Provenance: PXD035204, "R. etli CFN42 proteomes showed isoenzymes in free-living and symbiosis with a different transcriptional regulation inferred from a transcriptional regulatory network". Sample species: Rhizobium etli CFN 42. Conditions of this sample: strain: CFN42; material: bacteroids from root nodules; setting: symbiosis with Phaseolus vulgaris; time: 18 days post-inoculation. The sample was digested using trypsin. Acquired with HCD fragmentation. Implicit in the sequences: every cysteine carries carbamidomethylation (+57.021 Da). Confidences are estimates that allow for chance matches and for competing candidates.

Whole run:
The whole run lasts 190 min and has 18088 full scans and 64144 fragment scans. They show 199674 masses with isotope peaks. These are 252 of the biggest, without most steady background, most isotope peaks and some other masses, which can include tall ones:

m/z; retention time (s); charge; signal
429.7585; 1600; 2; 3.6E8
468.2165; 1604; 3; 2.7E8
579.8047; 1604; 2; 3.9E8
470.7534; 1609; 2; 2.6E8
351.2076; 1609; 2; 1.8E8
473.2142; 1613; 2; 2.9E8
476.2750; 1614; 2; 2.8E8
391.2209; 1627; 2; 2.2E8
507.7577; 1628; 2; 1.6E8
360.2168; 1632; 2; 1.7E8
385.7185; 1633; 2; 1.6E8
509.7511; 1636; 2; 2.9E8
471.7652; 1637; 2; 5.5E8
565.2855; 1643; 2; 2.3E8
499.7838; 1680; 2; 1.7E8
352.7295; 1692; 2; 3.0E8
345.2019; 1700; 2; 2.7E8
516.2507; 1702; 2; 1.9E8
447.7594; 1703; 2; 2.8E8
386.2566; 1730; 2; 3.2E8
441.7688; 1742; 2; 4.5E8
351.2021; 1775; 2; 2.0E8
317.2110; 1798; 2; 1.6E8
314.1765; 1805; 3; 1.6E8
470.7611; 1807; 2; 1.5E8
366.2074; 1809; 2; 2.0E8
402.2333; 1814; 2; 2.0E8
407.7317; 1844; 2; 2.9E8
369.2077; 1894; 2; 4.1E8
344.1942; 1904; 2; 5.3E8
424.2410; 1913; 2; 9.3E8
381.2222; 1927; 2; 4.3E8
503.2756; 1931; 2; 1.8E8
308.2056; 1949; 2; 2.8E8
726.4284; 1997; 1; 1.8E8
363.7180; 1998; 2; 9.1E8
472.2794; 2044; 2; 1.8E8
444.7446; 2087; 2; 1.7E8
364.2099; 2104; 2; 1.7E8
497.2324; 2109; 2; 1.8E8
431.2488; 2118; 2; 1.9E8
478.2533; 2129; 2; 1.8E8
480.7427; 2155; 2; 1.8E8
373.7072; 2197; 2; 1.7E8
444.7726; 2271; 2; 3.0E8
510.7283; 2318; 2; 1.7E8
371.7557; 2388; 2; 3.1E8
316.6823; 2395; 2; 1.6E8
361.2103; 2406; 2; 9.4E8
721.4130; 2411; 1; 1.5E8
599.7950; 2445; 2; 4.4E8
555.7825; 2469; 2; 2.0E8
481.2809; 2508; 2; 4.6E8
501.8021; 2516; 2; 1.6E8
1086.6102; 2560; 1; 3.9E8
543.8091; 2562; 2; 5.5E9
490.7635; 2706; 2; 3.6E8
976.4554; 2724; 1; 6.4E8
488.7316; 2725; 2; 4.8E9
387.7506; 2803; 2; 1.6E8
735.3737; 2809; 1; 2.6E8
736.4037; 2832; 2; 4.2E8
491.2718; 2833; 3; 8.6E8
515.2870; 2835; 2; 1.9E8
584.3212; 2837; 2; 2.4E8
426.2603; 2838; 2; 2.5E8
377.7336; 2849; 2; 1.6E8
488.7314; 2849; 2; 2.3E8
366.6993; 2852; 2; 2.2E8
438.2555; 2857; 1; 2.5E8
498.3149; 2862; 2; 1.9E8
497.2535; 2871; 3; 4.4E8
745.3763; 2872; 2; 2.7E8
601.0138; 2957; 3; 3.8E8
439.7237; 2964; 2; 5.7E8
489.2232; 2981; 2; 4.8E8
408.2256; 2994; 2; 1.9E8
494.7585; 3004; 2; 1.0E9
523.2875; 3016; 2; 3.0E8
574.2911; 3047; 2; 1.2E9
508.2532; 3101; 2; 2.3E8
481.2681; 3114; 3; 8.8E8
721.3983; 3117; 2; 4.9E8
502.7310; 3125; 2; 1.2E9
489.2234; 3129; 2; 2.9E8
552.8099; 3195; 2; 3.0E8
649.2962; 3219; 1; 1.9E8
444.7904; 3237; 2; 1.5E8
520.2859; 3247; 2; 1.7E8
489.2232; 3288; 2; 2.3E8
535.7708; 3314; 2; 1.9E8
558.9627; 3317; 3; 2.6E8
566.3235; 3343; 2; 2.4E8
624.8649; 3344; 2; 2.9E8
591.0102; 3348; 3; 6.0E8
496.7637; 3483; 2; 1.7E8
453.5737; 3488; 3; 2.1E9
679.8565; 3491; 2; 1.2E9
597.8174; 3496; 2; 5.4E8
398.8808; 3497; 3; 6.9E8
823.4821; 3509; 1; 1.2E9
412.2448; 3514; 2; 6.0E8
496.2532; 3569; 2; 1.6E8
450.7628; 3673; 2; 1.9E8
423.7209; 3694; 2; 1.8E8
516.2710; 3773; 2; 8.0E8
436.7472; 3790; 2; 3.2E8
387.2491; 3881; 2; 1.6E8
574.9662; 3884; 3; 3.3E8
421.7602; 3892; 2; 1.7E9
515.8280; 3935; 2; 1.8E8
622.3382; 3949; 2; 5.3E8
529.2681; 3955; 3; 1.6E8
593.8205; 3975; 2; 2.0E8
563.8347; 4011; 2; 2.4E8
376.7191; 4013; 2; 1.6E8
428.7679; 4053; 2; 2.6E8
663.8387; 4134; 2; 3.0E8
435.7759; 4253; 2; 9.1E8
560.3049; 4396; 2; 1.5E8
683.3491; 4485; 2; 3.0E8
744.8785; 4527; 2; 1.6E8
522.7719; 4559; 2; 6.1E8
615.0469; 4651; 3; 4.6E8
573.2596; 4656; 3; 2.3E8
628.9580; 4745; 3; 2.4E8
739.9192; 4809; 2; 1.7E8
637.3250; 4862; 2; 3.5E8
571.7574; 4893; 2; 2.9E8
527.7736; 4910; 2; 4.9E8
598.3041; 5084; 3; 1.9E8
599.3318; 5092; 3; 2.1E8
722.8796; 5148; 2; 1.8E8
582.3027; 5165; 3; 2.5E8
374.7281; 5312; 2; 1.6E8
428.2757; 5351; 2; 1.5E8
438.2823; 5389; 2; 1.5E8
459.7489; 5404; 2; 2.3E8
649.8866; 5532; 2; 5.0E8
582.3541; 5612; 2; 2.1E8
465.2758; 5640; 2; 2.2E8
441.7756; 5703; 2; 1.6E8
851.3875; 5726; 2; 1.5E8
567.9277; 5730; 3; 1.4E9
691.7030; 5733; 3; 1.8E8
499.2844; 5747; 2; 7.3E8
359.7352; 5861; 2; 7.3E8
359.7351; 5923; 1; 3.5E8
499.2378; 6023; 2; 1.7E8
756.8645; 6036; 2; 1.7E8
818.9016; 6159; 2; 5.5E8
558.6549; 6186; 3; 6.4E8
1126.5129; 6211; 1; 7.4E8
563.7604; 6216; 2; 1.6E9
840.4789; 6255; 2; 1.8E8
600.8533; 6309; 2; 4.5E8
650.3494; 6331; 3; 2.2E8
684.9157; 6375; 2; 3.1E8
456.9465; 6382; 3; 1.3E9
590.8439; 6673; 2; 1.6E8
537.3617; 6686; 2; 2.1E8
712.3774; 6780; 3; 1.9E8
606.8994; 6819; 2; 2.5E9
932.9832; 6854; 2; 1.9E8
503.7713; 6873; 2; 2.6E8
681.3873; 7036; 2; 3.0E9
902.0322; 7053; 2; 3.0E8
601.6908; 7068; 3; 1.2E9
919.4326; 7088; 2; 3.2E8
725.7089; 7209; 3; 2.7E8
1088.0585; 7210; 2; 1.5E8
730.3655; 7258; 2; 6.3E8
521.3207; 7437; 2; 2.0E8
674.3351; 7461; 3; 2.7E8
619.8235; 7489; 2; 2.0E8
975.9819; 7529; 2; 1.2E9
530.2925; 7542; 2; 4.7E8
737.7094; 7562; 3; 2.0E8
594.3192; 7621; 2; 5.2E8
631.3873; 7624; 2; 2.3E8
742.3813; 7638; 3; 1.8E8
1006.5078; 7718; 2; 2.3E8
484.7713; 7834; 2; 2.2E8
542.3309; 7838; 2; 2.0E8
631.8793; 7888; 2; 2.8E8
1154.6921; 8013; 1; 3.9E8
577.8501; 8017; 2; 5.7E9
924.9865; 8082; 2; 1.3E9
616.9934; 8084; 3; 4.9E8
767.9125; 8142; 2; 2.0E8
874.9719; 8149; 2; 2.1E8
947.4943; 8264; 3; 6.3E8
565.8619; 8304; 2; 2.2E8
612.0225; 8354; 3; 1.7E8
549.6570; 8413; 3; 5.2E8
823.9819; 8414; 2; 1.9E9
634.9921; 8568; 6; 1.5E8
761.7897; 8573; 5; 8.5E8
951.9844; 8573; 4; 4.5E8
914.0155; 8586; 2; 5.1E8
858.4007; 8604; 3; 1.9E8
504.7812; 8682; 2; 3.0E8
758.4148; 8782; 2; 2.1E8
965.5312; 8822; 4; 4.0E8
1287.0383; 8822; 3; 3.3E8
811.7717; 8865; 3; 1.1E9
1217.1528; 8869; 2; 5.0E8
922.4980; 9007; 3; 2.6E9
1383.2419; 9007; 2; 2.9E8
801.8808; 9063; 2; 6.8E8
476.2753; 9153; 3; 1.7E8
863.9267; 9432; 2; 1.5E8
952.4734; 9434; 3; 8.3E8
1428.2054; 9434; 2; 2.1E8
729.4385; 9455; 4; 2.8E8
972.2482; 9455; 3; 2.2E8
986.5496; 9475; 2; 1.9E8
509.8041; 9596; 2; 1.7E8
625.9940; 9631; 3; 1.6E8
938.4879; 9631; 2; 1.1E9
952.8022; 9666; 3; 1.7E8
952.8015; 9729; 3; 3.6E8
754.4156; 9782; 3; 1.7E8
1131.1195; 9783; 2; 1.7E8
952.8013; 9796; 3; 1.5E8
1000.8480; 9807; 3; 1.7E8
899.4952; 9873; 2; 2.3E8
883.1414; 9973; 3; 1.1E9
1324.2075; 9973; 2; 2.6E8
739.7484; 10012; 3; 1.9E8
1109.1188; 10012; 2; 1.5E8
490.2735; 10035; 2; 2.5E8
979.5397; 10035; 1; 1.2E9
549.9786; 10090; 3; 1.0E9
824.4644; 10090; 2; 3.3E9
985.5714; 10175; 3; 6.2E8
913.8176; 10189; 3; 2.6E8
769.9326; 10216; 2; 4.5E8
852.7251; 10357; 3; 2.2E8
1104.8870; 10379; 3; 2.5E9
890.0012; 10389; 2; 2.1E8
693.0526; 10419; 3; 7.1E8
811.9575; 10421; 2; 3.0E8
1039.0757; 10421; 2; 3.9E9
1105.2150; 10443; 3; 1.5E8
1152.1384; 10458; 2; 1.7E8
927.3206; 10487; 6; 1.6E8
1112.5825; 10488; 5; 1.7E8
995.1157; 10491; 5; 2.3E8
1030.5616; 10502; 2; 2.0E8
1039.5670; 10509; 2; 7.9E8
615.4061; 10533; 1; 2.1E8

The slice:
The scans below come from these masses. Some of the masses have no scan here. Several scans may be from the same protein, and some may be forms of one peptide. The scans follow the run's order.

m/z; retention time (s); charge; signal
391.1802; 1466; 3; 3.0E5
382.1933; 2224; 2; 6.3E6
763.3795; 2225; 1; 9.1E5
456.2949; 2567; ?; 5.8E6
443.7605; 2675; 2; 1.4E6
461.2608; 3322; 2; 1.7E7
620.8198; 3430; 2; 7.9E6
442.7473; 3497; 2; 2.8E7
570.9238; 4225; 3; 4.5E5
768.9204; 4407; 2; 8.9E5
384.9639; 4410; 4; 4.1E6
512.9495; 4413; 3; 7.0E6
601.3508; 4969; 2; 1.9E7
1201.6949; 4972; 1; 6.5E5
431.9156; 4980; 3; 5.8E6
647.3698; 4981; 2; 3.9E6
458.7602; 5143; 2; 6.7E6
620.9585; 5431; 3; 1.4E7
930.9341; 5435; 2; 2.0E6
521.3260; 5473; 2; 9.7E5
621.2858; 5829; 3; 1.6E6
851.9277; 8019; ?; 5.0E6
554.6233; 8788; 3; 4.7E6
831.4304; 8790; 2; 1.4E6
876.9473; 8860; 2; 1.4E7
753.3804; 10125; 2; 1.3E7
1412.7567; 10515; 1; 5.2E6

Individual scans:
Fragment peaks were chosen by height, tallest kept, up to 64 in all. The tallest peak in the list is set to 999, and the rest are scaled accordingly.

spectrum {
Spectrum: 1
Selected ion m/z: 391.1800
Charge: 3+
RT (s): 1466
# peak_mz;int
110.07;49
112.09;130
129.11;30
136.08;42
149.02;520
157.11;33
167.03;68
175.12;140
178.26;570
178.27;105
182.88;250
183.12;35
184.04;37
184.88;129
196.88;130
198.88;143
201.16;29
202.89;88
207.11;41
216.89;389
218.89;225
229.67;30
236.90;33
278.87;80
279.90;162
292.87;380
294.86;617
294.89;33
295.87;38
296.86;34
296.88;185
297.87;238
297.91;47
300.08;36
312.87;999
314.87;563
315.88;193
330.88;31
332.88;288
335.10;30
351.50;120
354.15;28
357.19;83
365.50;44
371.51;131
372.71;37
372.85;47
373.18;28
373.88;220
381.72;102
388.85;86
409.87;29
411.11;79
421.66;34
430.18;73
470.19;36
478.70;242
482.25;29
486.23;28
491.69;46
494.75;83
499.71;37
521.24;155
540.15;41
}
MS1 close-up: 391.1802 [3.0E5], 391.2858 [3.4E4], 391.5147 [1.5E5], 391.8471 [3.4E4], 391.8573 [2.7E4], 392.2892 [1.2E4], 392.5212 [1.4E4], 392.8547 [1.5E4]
Ions assigned: nothing assigned
ID: no confident match

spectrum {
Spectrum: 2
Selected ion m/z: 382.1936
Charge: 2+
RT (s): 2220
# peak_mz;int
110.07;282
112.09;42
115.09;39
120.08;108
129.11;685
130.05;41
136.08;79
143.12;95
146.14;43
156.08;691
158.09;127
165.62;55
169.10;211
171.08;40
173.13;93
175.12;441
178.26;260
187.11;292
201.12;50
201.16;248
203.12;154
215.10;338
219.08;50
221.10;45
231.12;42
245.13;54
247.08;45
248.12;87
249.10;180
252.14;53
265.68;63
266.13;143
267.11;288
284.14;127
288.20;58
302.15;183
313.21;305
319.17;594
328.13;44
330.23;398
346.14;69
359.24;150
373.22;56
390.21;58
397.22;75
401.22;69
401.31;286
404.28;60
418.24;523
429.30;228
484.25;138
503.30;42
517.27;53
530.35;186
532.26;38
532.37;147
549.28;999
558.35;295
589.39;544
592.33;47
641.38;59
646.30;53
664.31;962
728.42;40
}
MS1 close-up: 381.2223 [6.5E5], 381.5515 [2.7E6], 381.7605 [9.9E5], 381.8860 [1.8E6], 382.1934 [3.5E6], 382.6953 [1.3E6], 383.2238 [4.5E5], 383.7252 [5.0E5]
Ions assigned: {"y1 +R": 175.12, "y3 +GS": 319.17, "y4 +V": 418.24, "y5 +M": 549.28, "y6 +D": 664.31, "b2 +VD": 215.10, "b3 +M": 346.14, "y1-17": 158.09, "y2-17": 245.13, "y3-17": 302.15, "y4-17": 401.22, "y5-17": 532.26, "y6-18": 646.30, "b3-18": 328.13, "a2": 187.11, "immonium R-17": 112.09}
ID: VDMVGSR
Conf.: confident
Could also be: none
Source protein: Membrane-bound lytic murein transglycosylase protein (RHE_CH04101, Q2K2U2)

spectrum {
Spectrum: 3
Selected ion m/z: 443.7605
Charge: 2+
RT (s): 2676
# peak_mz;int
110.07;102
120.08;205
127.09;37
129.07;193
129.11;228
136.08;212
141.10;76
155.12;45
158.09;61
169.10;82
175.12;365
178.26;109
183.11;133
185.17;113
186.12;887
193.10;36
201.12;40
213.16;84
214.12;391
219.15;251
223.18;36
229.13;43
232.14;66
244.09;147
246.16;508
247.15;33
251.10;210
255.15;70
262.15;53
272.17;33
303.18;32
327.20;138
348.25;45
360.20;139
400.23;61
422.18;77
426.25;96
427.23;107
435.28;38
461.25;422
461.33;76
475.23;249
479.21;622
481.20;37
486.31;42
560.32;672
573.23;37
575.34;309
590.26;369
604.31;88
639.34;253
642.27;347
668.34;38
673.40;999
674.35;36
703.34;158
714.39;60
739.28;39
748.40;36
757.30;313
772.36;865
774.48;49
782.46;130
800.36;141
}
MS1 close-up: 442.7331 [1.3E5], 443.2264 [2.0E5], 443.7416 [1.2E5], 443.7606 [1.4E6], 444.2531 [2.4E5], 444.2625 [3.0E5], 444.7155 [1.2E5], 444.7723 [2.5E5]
Ions assigned: {"y1 +R": 175.12, "y2 +G": 232.14, "y3 +A": 303.18, "y4 +G": 360.20, "y5 +T": 461.25, "y6 +V": 560.32, "y7 +I": 673.40, "b2 +NV": 214.12, "b3 +I": 327.20, "y1-17": 158.09, "a2": 186.12}
ID: NVIVTGAGR
Conf.: confident
Could also be: none
Source protein: Oxidoreductase protein (RHE_CH03862, Q2K3H8)

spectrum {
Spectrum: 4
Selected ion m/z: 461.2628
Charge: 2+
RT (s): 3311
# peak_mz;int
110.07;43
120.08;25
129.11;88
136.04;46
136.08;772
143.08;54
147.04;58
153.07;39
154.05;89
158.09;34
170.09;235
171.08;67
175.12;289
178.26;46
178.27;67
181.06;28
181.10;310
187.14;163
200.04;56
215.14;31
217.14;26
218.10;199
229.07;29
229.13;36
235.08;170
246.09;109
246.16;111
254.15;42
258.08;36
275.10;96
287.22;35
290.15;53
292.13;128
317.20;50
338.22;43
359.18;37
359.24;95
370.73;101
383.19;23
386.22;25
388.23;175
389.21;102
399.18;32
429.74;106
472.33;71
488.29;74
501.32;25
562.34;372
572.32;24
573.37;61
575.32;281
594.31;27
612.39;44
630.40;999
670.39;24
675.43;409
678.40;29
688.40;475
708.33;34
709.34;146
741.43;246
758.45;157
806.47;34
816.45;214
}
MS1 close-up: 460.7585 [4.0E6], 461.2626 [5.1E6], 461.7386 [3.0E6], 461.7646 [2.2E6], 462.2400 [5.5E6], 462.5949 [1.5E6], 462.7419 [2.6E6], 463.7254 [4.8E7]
Ions assigned: {"y1 +R": 175.12, "y2 +A": 246.16, "y3 +I": 359.24, "y4 +L": 472.33, "y5 +T": 573.37, "y6 +G": 630.40, "y7 +Q": 758.45, "b2 +YQ": 292.13, "y1-17": 158.09, "y2-17": 229.13, "y6-18": 612.39, "y7-17": 741.43, "y7-18^2": 370.73, "b2-17": 275.10, "immonium Y": 136.08}
ID: YQGTLIAR
Conf.: confident
Could also be: none
Source protein: Probable amino acid ABC transporter, ATP-binding protein (RHE_CH00403, Q2KD61)

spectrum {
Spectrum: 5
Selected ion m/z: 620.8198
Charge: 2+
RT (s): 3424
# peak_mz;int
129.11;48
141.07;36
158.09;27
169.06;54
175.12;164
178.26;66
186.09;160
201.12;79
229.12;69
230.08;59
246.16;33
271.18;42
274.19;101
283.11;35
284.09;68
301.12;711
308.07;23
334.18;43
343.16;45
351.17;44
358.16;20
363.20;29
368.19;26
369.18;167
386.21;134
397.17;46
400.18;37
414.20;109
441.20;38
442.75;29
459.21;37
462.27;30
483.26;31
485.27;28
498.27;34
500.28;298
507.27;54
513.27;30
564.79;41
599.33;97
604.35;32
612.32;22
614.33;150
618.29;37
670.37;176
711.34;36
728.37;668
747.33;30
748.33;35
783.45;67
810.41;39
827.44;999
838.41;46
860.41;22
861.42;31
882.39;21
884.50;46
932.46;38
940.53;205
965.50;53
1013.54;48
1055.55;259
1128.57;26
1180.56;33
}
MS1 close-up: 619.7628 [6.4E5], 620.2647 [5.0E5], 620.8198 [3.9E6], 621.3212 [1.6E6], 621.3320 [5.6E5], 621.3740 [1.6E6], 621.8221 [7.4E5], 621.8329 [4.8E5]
Ions assigned: {"y1 +R": 175.12, "y2 +V": 274.19, "y4 +PE": 500.28, "y5 +N": 614.33, "y6 +N": 728.37, "y7 +V": 827.44, "y8 +I": 940.53, "y9 +D": 1055.55, "b2 +AN": 186.09, "b3 +D": 301.12, "b4 +I": 414.20, "b5 +V": 513.27, "b8 +NNP": 838.41, "y3-17": 386.21, "y4-17": 483.26, "y6-17": 711.34, "y7-17": 810.41, "b2-17": 169.06, "b3-18": 283.11, "b3-17": 284.09, "b4-17": 397.17, "a2": 158.09, "a5": 485.27, "internal-DI-28": 201.12, "internal-DI": 229.12, "internal-ND": 230.08, "internal-NDI": 343.16}
ID: ANDIVNNPEVR
Conf.: confident
Could also be: none
Source protein: Probable amino acid ABC transporter, ATP-binding protein (RHE_CH00403, Q2KD61)

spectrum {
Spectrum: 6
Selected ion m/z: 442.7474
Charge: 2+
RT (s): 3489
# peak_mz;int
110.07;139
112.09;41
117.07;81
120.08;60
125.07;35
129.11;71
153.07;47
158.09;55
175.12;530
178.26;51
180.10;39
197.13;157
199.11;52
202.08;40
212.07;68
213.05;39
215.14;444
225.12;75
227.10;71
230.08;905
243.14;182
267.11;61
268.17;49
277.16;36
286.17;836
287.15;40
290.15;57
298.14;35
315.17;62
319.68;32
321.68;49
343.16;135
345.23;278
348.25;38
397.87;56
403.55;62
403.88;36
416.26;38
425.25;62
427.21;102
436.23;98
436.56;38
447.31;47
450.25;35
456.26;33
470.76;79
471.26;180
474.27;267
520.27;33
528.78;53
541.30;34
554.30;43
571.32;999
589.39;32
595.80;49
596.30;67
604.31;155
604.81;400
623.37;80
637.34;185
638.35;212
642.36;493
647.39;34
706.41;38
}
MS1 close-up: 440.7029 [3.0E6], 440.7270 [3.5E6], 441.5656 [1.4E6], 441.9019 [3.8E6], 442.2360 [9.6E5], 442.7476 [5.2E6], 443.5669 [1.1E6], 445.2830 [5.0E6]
Ions assigned: {"y1 +R": 175.12, "y3 +GI": 345.23, "y4 +E": 474.27, "y5 +P": 571.32, "y5^2": 286.17, "y6 +A": 642.36, "y6^2": 321.68, "b2 +EL": 243.14, "y1-17": 158.09, "y4-18": 456.26, "y5-17": 554.30, "y5-18^2": 277.16, "b2-18": 225.12, "a2": 215.14, "internal-PE-28": 199.11, "internal-PE": 227.10, "internal-APE": 298.14, "immonium R-17": 112.09}
ID: ELAPEGIR
Conf.: confident
Could also be: none
Source protein: Oxidoreductase protein (RHE_CH03862, Q2K3H8)

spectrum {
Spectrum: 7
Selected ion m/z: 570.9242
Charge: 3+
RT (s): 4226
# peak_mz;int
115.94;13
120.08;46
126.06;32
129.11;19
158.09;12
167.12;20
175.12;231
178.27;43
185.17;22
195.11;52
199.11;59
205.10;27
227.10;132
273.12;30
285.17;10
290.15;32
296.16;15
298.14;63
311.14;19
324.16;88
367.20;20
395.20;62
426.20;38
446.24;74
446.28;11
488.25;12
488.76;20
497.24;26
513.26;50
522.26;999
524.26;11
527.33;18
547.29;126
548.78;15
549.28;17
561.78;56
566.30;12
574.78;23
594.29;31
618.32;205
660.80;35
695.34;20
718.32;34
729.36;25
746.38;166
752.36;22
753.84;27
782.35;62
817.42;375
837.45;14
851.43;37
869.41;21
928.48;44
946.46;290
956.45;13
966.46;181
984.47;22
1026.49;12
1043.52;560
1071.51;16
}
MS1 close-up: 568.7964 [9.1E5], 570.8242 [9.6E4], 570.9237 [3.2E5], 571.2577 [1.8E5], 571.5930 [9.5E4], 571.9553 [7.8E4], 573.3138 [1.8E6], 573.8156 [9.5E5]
Ions assigned: {"y1 +R": 175.12, "y5": 549.28, "y9^2": 488.76, "y11^2 +GD": 574.78, "y13^2 +GD": 660.80, "y14^2 +D": 718.32, "y15^2 +A": 753.84, "y16^2 +G": 782.35, "b2 +FG": 205.10, "y1-17": 158.09, "immonium F": 120.08}
ID: FGADGDGDGRVDMVGSR
Conf.: fairly confident
Could also be: none
Source protein: Membrane-bound lytic murein transglycosylase protein (RHE_CH04101, Q2K2U2)

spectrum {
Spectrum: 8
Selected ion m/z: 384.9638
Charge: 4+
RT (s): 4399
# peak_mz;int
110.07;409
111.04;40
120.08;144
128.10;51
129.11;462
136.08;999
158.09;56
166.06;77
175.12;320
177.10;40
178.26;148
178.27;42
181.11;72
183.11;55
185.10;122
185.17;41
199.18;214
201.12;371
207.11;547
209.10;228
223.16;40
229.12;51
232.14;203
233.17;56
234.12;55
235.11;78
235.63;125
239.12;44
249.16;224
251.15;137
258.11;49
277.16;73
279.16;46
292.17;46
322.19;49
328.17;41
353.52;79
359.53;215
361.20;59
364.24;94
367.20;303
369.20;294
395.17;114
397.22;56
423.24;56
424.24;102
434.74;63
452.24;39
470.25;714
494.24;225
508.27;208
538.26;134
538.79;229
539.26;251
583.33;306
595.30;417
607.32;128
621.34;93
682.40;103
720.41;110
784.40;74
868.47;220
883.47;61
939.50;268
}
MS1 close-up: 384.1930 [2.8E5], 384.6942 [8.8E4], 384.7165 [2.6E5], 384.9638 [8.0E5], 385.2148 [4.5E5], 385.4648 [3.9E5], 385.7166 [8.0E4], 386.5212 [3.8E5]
Ions assigned: {"y1 +R": 175.12, "y2 +G": 232.14, "y3 +H": 369.20, "y3^2": 185.10, "y4 +T": 470.25, "y4^2": 235.63, "y5 +L": 583.33, "y5^2": 292.17, "y6 +V": 682.40, "y8 +GE": 868.47, "y8^2": 434.74, "y9 +A": 939.50, "y10^2 +H": 538.79, "y10^3": 359.53, "y11^3 +I": 397.22, "b2 +AY": 235.11, "y1-17": 158.09, "y4-18": 452.24, "a2": 207.11, "internal-HA-28": 181.11, "internal-EV-28": 201.12, "internal-HA": 209.10, "internal-IH-28": 223.16, "internal-EV": 229.12, "internal-TH": 239.12, "internal-YI-28": 249.16, "internal-IH": 251.15, "internal-AGE": 258.11, "internal-YI": 277.16, "internal-IHA": 322.19, "internal-IIH": 364.24, "internal-HAGE": 395.17, "immonium H": 110.07, "immonium Y": 136.08}
ID: AYIIHAGEVLTHGR
Conf.: confident
Could also be: none
Source protein: Probable amino acid ABC transporter, ATP-binding protein (RHE_CH00403, Q2KD61)

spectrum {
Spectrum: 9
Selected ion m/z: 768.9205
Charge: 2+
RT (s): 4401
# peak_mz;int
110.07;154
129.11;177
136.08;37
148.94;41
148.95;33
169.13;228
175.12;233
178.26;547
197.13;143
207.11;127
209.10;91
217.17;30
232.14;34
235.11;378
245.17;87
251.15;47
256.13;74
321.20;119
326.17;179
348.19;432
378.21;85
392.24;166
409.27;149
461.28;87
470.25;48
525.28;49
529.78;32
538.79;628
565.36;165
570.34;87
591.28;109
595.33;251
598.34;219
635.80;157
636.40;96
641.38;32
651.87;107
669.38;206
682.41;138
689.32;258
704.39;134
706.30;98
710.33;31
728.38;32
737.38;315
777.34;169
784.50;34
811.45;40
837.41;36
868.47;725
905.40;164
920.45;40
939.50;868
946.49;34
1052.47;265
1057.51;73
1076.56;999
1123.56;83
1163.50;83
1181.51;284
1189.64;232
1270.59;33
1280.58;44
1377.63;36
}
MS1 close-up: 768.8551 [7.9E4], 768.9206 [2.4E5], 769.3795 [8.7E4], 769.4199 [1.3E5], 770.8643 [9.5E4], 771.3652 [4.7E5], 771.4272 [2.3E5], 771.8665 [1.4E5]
Same neutral mass as scan 8, at another charge and at about the same time. The peaks in common include scan 8's b2, y1, y2, y4, y6, y8, y9 and y10^2.
Ions assigned: {"y1 +R": 175.12, "y2 +G": 232.14, "y4 +TH": 470.25, "y6 +VL": 682.41, "y7 +E": 811.45, "y8 +G": 868.47, "y9 +A": 939.50, "y10 +H": 1076.56, "y10^2": 538.79, "y11 +I": 1189.64, "y11^2": 595.33, "y12^2 +I": 651.87, "b2 +AY": 235.11, "b3 +I": 348.19, "b4 +I": 461.28, "b5 +H": 598.34, "b6 +A": 669.38, "y10-18^2": 529.78, "a2": 207.11, "a5": 570.34, "a6": 641.38, "internal-HA": 209.10, "internal-IH": 251.15, "immonium H": 110.07, "immonium Y": 136.08}
ID: AYIIHAGEVLTHGR
Conf.: confident
Could also be: none
Source protein: Probable amino acid ABC transporter, ATP-binding protein (RHE_CH00403, Q2KD61)

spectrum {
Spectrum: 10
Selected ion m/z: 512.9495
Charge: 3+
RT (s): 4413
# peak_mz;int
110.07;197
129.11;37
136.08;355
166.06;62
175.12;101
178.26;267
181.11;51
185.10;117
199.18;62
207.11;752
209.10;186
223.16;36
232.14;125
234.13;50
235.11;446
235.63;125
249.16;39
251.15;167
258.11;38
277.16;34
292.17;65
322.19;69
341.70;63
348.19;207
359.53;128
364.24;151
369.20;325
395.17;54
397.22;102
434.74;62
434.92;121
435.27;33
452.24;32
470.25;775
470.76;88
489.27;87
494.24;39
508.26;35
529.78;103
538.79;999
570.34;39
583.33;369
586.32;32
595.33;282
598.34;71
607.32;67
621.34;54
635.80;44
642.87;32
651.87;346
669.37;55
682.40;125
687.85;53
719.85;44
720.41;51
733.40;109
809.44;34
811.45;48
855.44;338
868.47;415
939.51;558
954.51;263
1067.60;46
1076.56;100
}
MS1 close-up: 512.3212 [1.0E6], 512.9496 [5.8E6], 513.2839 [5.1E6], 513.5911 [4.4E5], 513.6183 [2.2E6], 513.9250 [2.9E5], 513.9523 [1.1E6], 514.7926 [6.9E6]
The same neutral mass as scan 9, at another charge and at about the same time. Recurring here: scan 9's y6, y7, y8, y9, y10, y10^2, y11^2 and y12^2.
Ions assigned: {"y1 +R": 175.12, "y2 +G": 232.14, "y3 +H": 369.20, "y3^2": 185.10, "y4 +T": 470.25, "y4^2": 235.63, "y5 +L": 583.33, "y5^2": 292.17, "y6 +V": 682.40, "y6^2": 341.70, "y7 +E": 811.45, "y8 +G": 868.47, "y8^2": 434.74, "y9 +A": 939.51, "y10 +H": 1076.56, "y10^2": 538.79, "y11^2 +I": 595.33, "y12^2 +I": 651.87, "y12^3": 434.92, "y13^2 +Y": 733.40, "y13^3": 489.27, "b2 +AY": 235.11, "b3 +I": 348.19, "b5 +IH": 598.34, "b6 +A": 669.37, "b8 +GE": 855.44, "b9 +V": 954.51, "b10 +L": 1067.60, "y4-18": 452.24, "y7-18^2": 397.22, "y10-18^2": 529.78, "y11-18^2": 586.32, "y12-18^2": 642.87, "a2": 207.11, "a5": 570.34, "internal-HA-28": 181.11, "internal-HA": 209.10, "internal-IH-28": 223.16, "internal-YI-28": 249.16, "internal-IH": 251.15, "internal-AGE": 258.11, "internal-YI": 277.16, "internal-IHA": 322.19, "internal-IIH": 364.24, "internal-HAGE": 395.17, "internal-IIHA": 435.27, "immonium H": 110.07, "immonium Y": 136.08}
ID: AYIIHAGEVLTHGR
Conf.: confident
Could also be: none
Source protein: Probable amino acid ABC transporter, ATP-binding protein (RHE_CH00403, Q2KD61)

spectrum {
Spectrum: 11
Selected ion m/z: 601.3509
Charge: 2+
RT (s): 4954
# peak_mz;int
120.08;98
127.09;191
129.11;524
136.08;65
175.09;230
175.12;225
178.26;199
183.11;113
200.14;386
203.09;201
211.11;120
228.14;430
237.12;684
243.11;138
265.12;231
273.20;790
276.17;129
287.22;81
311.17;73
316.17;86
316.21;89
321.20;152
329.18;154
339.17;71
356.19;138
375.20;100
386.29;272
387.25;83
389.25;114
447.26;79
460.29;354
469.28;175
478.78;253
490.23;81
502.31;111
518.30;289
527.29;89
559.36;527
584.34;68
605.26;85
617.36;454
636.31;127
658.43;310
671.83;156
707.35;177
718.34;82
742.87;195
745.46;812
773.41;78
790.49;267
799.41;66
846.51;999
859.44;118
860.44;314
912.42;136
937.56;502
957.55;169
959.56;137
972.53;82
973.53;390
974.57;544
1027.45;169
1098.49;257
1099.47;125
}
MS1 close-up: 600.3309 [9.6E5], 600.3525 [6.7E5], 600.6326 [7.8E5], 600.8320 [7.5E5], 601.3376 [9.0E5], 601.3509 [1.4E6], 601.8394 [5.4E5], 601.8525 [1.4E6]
Ions assigned: {"y1 +R": 175.12, "y2 +T": 276.17, "y3 +L": 389.25, "y4 +A": 460.29, "y5 +V": 559.36, "y6 +V": 658.43, "y7 +S": 745.46, "y8 +T": 846.51, "y9 +Q": 974.57, "b2 +LN": 228.14, "b3 +Q": 356.19, "y6-17^2": 321.20, "y9-17": 957.55, "y9-18^2": 478.78, "b2-17": 211.11, "b3-17": 339.17, "a2": 200.14}
ID: LNQTSVVALTR
Conf.: confident
Could also be: none
Source protein: Oxidoreductase protein (RHE_CH03862, Q2K3H8)

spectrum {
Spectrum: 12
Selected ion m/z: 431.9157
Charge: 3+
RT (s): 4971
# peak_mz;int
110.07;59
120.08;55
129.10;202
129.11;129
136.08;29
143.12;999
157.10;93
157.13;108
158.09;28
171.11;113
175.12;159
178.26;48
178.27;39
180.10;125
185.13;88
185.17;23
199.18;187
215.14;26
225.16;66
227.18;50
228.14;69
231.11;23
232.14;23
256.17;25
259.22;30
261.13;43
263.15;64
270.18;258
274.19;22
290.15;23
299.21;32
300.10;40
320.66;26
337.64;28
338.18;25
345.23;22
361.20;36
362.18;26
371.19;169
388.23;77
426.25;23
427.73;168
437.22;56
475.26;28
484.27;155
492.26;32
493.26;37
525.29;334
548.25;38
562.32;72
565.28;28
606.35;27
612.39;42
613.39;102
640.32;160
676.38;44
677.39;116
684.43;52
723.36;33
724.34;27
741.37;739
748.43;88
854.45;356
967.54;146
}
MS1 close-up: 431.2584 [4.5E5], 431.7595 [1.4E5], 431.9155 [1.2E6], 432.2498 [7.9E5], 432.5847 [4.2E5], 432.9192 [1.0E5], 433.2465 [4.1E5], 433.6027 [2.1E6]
Ions assigned: {"y1 +R": 175.12, "y2 +V": 274.19, "y3 +N": 388.23, "y4 +H": 525.29, "y4^2": 263.15, "y5 +D": 640.32, "y5^2": 320.66, "y6 +T": 741.37, "y6^2": 371.19, "y7 +I": 854.45, "y7^2": 427.73, "y8 +L": 967.54, "y8^2": 484.27, "y10^2 +GV": 562.32, "b2 +GI": 171.11, "b3 +G": 228.14, "y1-17": 158.09, "y6-18": 723.36, "y6-17": 724.34, "y6-18^2": 362.18, "y8-18^2": 475.26, "a2": 143.12, "internal-GV-28": 129.10, "internal-GV": 157.10, "internal-LI-28": 199.18, "internal-IT": 215.14, "internal-LI": 227.18, "internal-IGV": 270.18, "immonium H": 110.07}
ID: GIGVLITDHNVR
Conf.: confident
Could also be: none
Source protein: Probable amino acid ABC transporter, ATP-binding protein (RHE_CH00403, Q2KD61)
Probable second peptide in the scan: LAALM(ox)GIR (2+), giving b2 185.13, b3 256.17, y3 345.23, y4 492.26, y6 676.38

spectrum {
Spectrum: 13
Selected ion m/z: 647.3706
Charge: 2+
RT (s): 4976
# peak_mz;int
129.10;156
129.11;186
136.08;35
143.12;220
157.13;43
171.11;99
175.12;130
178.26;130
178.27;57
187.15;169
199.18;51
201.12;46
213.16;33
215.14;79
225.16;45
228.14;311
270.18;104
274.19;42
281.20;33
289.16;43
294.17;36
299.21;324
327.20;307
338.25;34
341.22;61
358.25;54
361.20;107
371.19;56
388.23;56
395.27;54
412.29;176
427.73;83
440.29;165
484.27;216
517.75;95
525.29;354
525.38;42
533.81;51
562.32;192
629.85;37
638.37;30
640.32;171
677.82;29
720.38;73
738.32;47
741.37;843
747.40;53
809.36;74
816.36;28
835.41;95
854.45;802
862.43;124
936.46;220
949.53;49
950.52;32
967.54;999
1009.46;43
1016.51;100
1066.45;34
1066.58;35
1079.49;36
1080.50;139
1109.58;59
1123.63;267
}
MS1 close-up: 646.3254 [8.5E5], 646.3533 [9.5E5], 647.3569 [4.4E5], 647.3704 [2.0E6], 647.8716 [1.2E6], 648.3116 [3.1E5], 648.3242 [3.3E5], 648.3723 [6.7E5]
Same neutral mass as scan 12, at another charge and at about the same time. The peaks in common include that scan's y5, y6, y6^2, y7, y7^2, y8, y8^2 and y10^2.
Ions assigned: {"y1 +R": 175.12, "y2 +V": 274.19, "y3 +N": 388.23, "y4 +H": 525.29, "y5 +D": 640.32, "y6 +T": 741.37, "y6^2": 371.19, "y7 +I": 854.45, "y7^2": 427.73, "y8 +L": 967.54, "y8^2": 484.27, "y9^2 +V": 533.81, "y10 +G": 1123.63, "y10^2": 562.32, "b2 +GI": 171.11, "b3 +G": 228.14, "b4 +V": 327.20, "b5 +L": 440.29, "y8-18": 949.53, "y8-17": 950.52, "a2": 143.12, "a4": 299.21, "a5": 412.29, "precursor-18^2": 638.37, "internal-VL": 213.16, "internal-IGV": 270.18}
ID: GIGVLITDHNVR
Conf.: confident
Could also be: none
Source protein: Probable amino acid ABC transporter, ATP-binding protein (RHE_CH00403, Q2KD61)
Probable second peptide in the scan: TIAM(ox)DSSEGLVR (2+), giving b2 215.14, y7 747.40, y8 862.43, y9 1009.46, y10 1080.50

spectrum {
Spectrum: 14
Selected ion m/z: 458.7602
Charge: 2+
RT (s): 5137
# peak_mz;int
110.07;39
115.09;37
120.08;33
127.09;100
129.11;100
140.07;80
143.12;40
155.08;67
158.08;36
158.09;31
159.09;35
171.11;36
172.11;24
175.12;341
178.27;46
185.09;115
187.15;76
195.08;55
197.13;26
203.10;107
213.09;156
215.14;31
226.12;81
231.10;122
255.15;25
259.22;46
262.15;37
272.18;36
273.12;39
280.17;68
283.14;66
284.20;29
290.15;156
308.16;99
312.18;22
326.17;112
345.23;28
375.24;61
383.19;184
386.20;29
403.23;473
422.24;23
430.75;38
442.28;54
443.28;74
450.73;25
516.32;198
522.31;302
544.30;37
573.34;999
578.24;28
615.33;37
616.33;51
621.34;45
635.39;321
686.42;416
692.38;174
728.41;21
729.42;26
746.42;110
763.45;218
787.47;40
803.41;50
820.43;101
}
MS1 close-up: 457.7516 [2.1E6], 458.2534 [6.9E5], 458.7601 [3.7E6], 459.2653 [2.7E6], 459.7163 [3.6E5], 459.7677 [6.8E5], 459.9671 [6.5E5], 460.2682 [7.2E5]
Ions assigned: {"y1 +R": 175.12, "y2 +D": 290.15, "y3 +I": 403.23, "y4 +L": 516.32, "y5 +G": 573.34, "y6 +L": 686.42, "y7 +T": 787.47, "b2 +ET": 231.10, "y1-17": 158.09, "y2-17": 273.12, "y3-17": 386.20, "b2-18": 213.09, "b3-18": 326.17, "b4-18": 383.19, "a2": 203.10, "internal-LG-28": 143.12, "internal-LG": 171.11, "internal-TL-28": 187.15, "internal-TL-18": 197.13, "internal-TL": 215.14, "internal-LGL": 284.20}
ID: ETLGLIDR
Conf.: confident
Could also be: none
Source protein: Probable amino acid ABC transporter, ATP-binding protein (RHE_CH00403, Q2KD61)

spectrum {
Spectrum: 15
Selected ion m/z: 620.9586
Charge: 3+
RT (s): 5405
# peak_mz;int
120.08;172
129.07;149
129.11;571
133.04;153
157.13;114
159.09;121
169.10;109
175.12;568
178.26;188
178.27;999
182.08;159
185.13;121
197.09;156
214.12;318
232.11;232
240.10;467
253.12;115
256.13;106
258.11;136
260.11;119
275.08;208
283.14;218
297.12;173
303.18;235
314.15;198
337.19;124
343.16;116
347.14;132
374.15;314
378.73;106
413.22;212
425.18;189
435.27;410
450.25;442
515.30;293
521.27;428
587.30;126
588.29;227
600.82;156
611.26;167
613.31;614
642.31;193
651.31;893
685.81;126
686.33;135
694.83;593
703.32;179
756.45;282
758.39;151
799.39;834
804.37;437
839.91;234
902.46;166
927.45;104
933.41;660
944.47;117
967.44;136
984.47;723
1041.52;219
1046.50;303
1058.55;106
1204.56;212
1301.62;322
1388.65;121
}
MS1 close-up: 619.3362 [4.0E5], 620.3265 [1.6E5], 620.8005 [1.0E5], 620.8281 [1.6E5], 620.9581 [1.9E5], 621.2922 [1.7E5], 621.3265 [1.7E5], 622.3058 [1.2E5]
Ions assigned: {"y1 +R": 175.12, "y4 +FHE": 588.29, "y5 +D": 703.32, "y6 +T": 804.37, "y7 +E": 933.41, "y8 +I": 1046.50, "y10 +GT": 1204.56, "y11 +P": 1301.62, "y11^2": 651.31, "y12 +S": 1388.65, "y12^2": 694.83, "b2 +VN": 214.12, "b3 +C": 374.15, "y11-18^2": 642.31, "b2-17": 197.09, "internal-PGT": 256.13, "internal-SPGT": 343.16, "internal-CVS": 347.14, "immonium F": 120.08, "immonium C(cam)": 133.04}
ID: VNCVSPGTIETDFHER
Conf.: confident
Could also be: none
Source protein: Oxidoreductase protein (RHE_CH03862, Q2K3H8)

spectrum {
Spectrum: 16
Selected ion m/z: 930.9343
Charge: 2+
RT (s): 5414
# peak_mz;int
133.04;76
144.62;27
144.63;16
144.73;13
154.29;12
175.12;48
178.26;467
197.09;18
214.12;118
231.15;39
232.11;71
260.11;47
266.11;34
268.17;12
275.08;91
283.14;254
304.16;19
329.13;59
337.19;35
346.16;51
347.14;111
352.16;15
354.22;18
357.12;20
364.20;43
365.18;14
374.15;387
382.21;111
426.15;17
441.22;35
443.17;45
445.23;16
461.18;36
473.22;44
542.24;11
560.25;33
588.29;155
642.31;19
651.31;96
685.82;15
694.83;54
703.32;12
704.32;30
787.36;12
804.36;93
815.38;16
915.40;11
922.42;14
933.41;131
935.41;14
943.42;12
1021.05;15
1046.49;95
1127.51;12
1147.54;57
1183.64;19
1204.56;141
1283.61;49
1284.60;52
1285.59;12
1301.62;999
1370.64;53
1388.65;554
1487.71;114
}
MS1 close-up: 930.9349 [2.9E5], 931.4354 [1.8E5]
The same neutral mass as scan 15, at another charge and at about the same time. Recurring here: that scan's y6, y7, y8, y10, y11, y11^2, y12 and y12^2.
Ions assigned: {"y1 +R": 175.12, "y2 +E": 304.16, "y3 +H": 441.22, "y4 +F": 588.29, "y5 +D": 703.32, "y6 +T": 804.36, "y7 +E": 933.41, "y8 +I": 1046.49, "y9 +T": 1147.54, "y10 +G": 1204.56, "y11 +P": 1301.62, "y11^2": 651.31, "y12 +S": 1388.65, "y12^2": 694.83, "y13 +V": 1487.71, "b2 +VN": 214.12, "b3 +C": 374.15, "b4 +V": 473.22, "b5 +S": 560.25, "b8 +PGT": 815.38, "y7-18": 915.40, "y11-18": 1283.61, "y11-17": 1284.60, "y11-18^2": 642.31, "y12-18": 1370.64, "y12-18^2": 685.82, "b2-17": 197.09, "b3-17": 357.12, "b5-18": 542.24, "a3": 346.16, "a4": 445.23, "precursor-17^2": 922.42, "internal-CV-28": 232.11, "internal-CV": 260.11, "internal-NC": 275.08, "internal-CVS-18": 329.13, "internal-CVS": 347.14, "internal-NCVS": 461.18, "immonium C(cam)": 133.04}
ID: VNCVSPGTIETDFHER
Conf.: confident
Could also be: none
Source protein: Oxidoreductase protein (RHE_CH03862, Q2K3H8)

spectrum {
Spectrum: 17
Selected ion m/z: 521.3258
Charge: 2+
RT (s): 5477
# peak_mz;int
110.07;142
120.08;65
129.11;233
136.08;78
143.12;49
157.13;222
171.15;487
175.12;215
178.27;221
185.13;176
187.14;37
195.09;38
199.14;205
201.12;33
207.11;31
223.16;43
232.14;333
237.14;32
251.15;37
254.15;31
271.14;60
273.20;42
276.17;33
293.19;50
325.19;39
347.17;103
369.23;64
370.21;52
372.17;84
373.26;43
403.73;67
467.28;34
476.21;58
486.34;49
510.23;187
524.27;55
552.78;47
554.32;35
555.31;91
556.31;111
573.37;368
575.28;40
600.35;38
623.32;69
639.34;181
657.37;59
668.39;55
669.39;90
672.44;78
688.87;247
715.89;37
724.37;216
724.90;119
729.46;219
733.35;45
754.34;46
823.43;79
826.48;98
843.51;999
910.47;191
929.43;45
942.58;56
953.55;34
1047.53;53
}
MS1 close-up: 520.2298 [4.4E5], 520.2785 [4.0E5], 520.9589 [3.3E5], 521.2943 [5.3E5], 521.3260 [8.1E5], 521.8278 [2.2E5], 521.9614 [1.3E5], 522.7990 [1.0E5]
Ions assigned: {"y1 +R": 175.12, "y3 +VV": 373.26, "y4 +L": 486.34, "y5 +S": 573.37, "y6 +V": 672.44, "y7 +G": 729.46, "y8 +N": 843.51, "y9 +V": 942.58, "b2 +VV": 199.14, "b4 +NG": 370.21, "b6 +VS": 556.31, "b7 +L": 669.39, "y8-17": 826.48, "a2": 171.15, "internal-SL": 201.12, "internal-VNG": 271.14}
ID: VVNGVSLVVR
Conf.: confident
Could also be: none
Source protein: Probable amino acid ABC transporter, ATP-binding protein (RHE_CH00403, Q2KD61)

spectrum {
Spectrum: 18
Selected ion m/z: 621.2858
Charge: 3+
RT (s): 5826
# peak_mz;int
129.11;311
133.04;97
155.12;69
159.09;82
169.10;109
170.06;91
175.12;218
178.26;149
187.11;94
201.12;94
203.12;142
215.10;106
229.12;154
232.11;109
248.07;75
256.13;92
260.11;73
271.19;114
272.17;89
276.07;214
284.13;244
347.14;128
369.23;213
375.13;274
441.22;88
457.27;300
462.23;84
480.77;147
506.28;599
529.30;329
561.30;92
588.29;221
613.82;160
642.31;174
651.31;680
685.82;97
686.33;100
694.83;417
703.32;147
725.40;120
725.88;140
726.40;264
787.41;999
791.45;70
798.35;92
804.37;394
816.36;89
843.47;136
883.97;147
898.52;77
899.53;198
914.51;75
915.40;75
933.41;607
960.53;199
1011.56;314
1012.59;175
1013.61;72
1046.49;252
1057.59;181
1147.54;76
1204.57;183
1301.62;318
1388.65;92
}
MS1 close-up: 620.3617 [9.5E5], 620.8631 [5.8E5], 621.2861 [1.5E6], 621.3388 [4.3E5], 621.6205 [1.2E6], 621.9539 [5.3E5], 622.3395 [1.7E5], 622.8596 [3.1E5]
Relative to scan 16, the neutral mass is about 0.98 Da heavier. Shared peaks include that scan's y7, y8, y9, y10, y11, y11^2, y12 and y12^2. Shifted by that mass: scan 16's b2 to 215.10, b3 to 375.13, b8 to 816.36.
Ions assigned: {"y1 +R": 175.12, "y3 +HE": 441.22, "y4 +F": 588.29, "y5 +D": 703.32, "y6 +T": 804.37, "y7 +E": 933.41, "y8 +I": 1046.49, "y9 +T": 1147.54, "y10 +G": 1204.57, "y11 +P": 1301.62, "y11^2": 651.31, "y12 +S": 1388.65, "y12^2": 694.83, "b2 +VN(deam)": 215.10, "b3 +C": 375.13, "b8": 816.36, "y7-18": 915.40, "y11-18^2": 642.31, "y12-18^2": 685.82, "b8-18": 798.35, "a2": 187.11, "a3": 347.14, "internal-PGT": 256.13, "immonium C(cam)": 133.04, "y12-18^2 M+1": 686.33}
ID: VN(deam)CVSPGTIETDFHER
Conf.: confident
Could also be: none
Source protein: Oxidoreductase protein (RHE_CH03862, Q2K3H8)

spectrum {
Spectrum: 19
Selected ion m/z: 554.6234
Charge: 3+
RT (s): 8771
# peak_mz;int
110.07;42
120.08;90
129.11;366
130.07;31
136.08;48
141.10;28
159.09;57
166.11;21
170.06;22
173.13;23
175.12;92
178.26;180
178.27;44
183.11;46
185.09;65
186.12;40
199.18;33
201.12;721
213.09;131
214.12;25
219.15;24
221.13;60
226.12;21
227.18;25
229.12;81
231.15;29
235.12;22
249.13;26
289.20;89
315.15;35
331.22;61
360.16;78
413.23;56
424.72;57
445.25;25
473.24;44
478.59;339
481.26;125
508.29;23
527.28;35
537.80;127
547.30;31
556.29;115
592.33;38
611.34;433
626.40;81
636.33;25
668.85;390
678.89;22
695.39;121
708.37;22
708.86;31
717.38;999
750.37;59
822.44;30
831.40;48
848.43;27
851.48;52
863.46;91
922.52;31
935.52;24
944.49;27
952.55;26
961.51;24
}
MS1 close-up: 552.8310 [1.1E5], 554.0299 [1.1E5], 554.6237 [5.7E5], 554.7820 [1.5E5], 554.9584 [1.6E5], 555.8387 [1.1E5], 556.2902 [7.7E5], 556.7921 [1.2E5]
Ions assigned: {"y1 +R": 175.12, "y2 +R": 331.22, "y2^2": 166.11, "y4 +SE": 547.30, "y7 +TAE": 848.43, "y7^2": 424.72, "y8 +L": 961.51, "y8^2": 481.26, "y9^2 +L": 537.80, "y10^2 +F": 611.34, "y11^2 +D": 668.85, "y12^2 +P": 717.38, "y12^3": 478.59, "b2 +DL": 229.12, "y7-17": 831.40, "y8-17": 944.49, "y12-18^2": 708.37, "y12-17^2": 708.86, "a2": 201.12, "internal-PD-28": 185.09, "internal-LL-28": 199.18, "internal-PD": 213.09, "internal-LL": 227.18, "internal-PDF": 360.16, "internal-LPDF": 473.24, "immonium F": 120.08}
ID: DLPDFLLTAESERR
Conf.: confident
Could also be: none
Source protein: Oxidoreductase protein (RHE_CH03862, Q2K3H8)

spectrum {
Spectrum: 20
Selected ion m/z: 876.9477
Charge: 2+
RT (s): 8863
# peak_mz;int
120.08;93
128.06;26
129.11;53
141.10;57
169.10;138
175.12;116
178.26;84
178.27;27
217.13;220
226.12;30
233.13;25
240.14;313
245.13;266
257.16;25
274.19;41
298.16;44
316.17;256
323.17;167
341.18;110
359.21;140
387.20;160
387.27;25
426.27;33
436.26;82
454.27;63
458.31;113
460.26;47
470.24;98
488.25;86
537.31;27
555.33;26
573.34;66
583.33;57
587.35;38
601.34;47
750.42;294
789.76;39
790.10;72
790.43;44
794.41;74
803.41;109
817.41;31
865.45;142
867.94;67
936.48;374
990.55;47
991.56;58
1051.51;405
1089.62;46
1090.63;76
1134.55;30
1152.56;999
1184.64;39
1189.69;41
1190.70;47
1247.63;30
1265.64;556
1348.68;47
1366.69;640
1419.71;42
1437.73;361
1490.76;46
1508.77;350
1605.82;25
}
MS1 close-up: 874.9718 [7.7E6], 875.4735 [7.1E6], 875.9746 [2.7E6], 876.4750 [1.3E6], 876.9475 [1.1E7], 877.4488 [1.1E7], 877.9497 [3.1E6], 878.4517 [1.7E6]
Ions assigned: {"y1 +R": 175.12, "y2 +V": 274.19, "y3 +I": 387.27, "y4 +A": 458.31, "y5 +E": 587.35, "y6 +Y": 750.42, "y7 +D": 865.45, "y8 +A": 936.48, "y9 +D": 1051.51, "y10 +T": 1152.56, "y11 +L": 1265.64, "y12 +T": 1366.69, "y13 +A": 1437.73, "y14 +A": 1508.77, "y15 +P": 1605.82, "y15^2": 803.41, "b2 +FP": 245.13, "b3 +A": 316.17, "b4 +A": 387.20, "b5 +T": 488.25, "b6 +L": 601.34, "b8 +TD": 817.41, "y2-17": 257.16, "y10-18": 1134.55, "y11-18": 1247.63, "y12-18": 1348.68, "y13-18": 1419.71, "y14-18": 1490.76, "y15-18^2": 794.41, "b3-18": 298.16, "b5-18": 470.24, "b6-18": 583.33, "a2": 217.13, "a4": 359.21, "a5": 460.26, "a6": 573.34, "precursor-18^2": 867.94, "internal-PA-28": 141.10, "internal-PA": 169.10, "internal-PAA": 240.14, "internal-PAAT": 341.18, "internal-PAATL": 454.27, "immonium F": 120.08}
ID: FPAATLTDADYEAIVR
Conf.: confident
Could also be: none
Source protein: Oxidoreductase protein (RHE_CH03862, Q2K3H8)

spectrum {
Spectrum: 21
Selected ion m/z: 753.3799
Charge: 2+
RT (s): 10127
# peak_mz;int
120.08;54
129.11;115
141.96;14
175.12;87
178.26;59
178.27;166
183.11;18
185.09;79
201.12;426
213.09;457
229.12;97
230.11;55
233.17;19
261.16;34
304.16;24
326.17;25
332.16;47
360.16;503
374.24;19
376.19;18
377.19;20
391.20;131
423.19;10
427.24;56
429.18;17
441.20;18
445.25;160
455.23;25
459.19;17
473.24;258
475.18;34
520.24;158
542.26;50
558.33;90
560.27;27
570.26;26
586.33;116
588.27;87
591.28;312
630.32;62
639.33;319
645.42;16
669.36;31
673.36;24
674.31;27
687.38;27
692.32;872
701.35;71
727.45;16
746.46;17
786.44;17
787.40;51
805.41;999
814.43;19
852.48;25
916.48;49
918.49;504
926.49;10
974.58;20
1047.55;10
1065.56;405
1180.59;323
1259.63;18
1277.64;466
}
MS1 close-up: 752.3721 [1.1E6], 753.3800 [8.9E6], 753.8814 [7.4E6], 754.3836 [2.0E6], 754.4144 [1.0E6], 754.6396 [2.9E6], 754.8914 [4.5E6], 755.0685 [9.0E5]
Relative to scan 19, the neutral mass is about 156.10 Da lighter. Recurring here: that scan's b2 and y1. Shifted by that mass, divided by the ion's charge: scan 19's y4 to 391.20 (y3 here), y7 to 692.32 (y6 here), y8 to 805.41 (y7 here), y12^2 to 639.33 (y11^2 here).
Ions assigned: {"y1 +R": 175.12, "y2 +E": 304.16, "y3 +S": 391.20, "y4 +E": 520.24, "y5 +A": 591.28, "y6 +T": 692.32, "y7 +L": 805.41, "y8 +L": 918.49, "y9 +F": 1065.56, "y10 +D": 1180.59, "y11 +P": 1277.64, "y11^2": 639.33, "b2 +DL": 229.12, "b3 +P": 326.17, "b4 +D": 441.20, "b5 +F": 588.27, "b6 +L": 701.35, "b7 +L": 814.43, "y6-18": 674.31, "y7-18": 787.40, "y9-18": 1047.55, "y11-18": 1259.63, "y11-18^2": 630.32, "b4-18": 423.19, "b5-18": 570.26, "a2": 201.12, "a5": 560.27, "a6": 673.36, "a7": 786.44, "internal-PD-28": 185.09, "internal-PD": 213.09, "internal-FL-28": 233.17, "internal-FL": 261.16, "internal-PDF": 360.16, "internal-FLL": 374.24, "internal-DFL": 376.19, "internal-LPDF": 473.24, "internal-PDFLL": 586.33, "internal-PDFLLT": 687.38, "immonium F": 120.08}
ID: DLPDFLLTAESER
Conf.: confident
Could also be: none
Source protein: Oxidoreductase protein (RHE_CH03862, Q2K3H8)

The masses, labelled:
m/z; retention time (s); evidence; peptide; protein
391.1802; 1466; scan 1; no label; -
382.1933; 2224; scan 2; VDMVGSR; Membrane-bound lytic murein transglycosylase protein (Q2K2U2)
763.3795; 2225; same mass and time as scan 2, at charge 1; VDMVGSR; Membrane-bound lytic murein transglycosylase protein (Q2K2U2)
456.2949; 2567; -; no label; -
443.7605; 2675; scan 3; NVIVTGAGR; Oxidoreductase protein (Q2K3H8)
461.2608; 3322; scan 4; YQGTLIAR; Probable amino acid ABC transporter, ATP-binding protein (Q2KD61)
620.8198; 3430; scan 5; ANDIVNNPEVR; Probable amino acid ABC transporter, ATP-binding protein (Q2KD61)
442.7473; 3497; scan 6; ELAPEGIR; Oxidoreductase protein (Q2K3H8)
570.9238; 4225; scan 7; FGADGDGDGRVDMVGSR; Membrane-bound lytic murein transglycosylase protein (Q2K2U2)
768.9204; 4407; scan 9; AYIIHAGEVLTHGR; Probable amino acid ABC transporter, ATP-binding protein (Q2KD61)
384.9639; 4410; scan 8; AYIIHAGEVLTHGR; Probable amino acid ABC transporter, ATP-binding protein (Q2KD61)
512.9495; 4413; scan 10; AYIIHAGEVLTHGR; Probable amino acid ABC transporter, ATP-binding protein (Q2KD61)
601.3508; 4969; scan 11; LNQTSVVALTR; Oxidoreductase protein (Q2K3H8)
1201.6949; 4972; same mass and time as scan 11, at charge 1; LNQTSVVALTR; Oxidoreductase protein (Q2K3H8)
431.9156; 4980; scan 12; GIGVLITDHNVR; Probable amino acid ABC transporter, ATP-binding protein (Q2KD61)
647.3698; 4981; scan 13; GIGVLITDHNVR; Probable amino acid ABC transporter, ATP-binding protein (Q2KD61)
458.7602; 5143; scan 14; ETLGLIDR; Probable amino acid ABC transporter, ATP-binding protein (Q2KD61)
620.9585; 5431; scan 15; VNCVSPGTIETDFHER; Oxidoreductase protein (Q2K3H8)
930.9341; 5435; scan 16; VNCVSPGTIETDFHER; Oxidoreductase protein (Q2K3H8)
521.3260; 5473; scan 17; VVNGVSLVVR; Probable amino acid ABC transporter, ATP-binding protein (Q2KD61)
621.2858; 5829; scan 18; VN(deam)CVSPGTIETDFHER; Oxidoreductase protein (Q2K3H8)
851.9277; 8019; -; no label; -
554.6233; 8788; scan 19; DLPDFLLTAESERR; Oxidoreductase protein (Q2K3H8)
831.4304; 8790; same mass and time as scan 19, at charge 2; DLPDFLLTAESERR; Oxidoreductase protein (Q2K3H8)
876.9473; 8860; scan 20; FPAATLTDADYEAIVR; Oxidoreductase protein (Q2K3H8)
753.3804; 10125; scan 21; DLPDFLLTAESER; Oxidoreductase protein (Q2K3H8)
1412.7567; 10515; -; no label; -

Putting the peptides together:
- Scans 2 and 7: 2 peptides of Membrane-bound lytic murein transglycosylase protein (RHE_CH04101, Q2K2U2). These scans cover residues 202-218 of its 274 residues.
- Scans 3, 6, 11, 15, 16, 18, 19, 20 and 21: 7 peptides of Oxidoreductase protein (RHE_CH03862, Q2K3H8). These scans cover residues 29-37, 65-78, 120-146 and 196-219 of its 274 residues.
- Scans 4, 5, 8, 9, 10, 12, 13, 14 and 17: 6 peptides of Probable amino acid ABC transporter, ATP-binding protein (RHE_CH00403, Q2KD61). These scans cover residues 18-25, 36-45 and 204-248 of its 258 residues.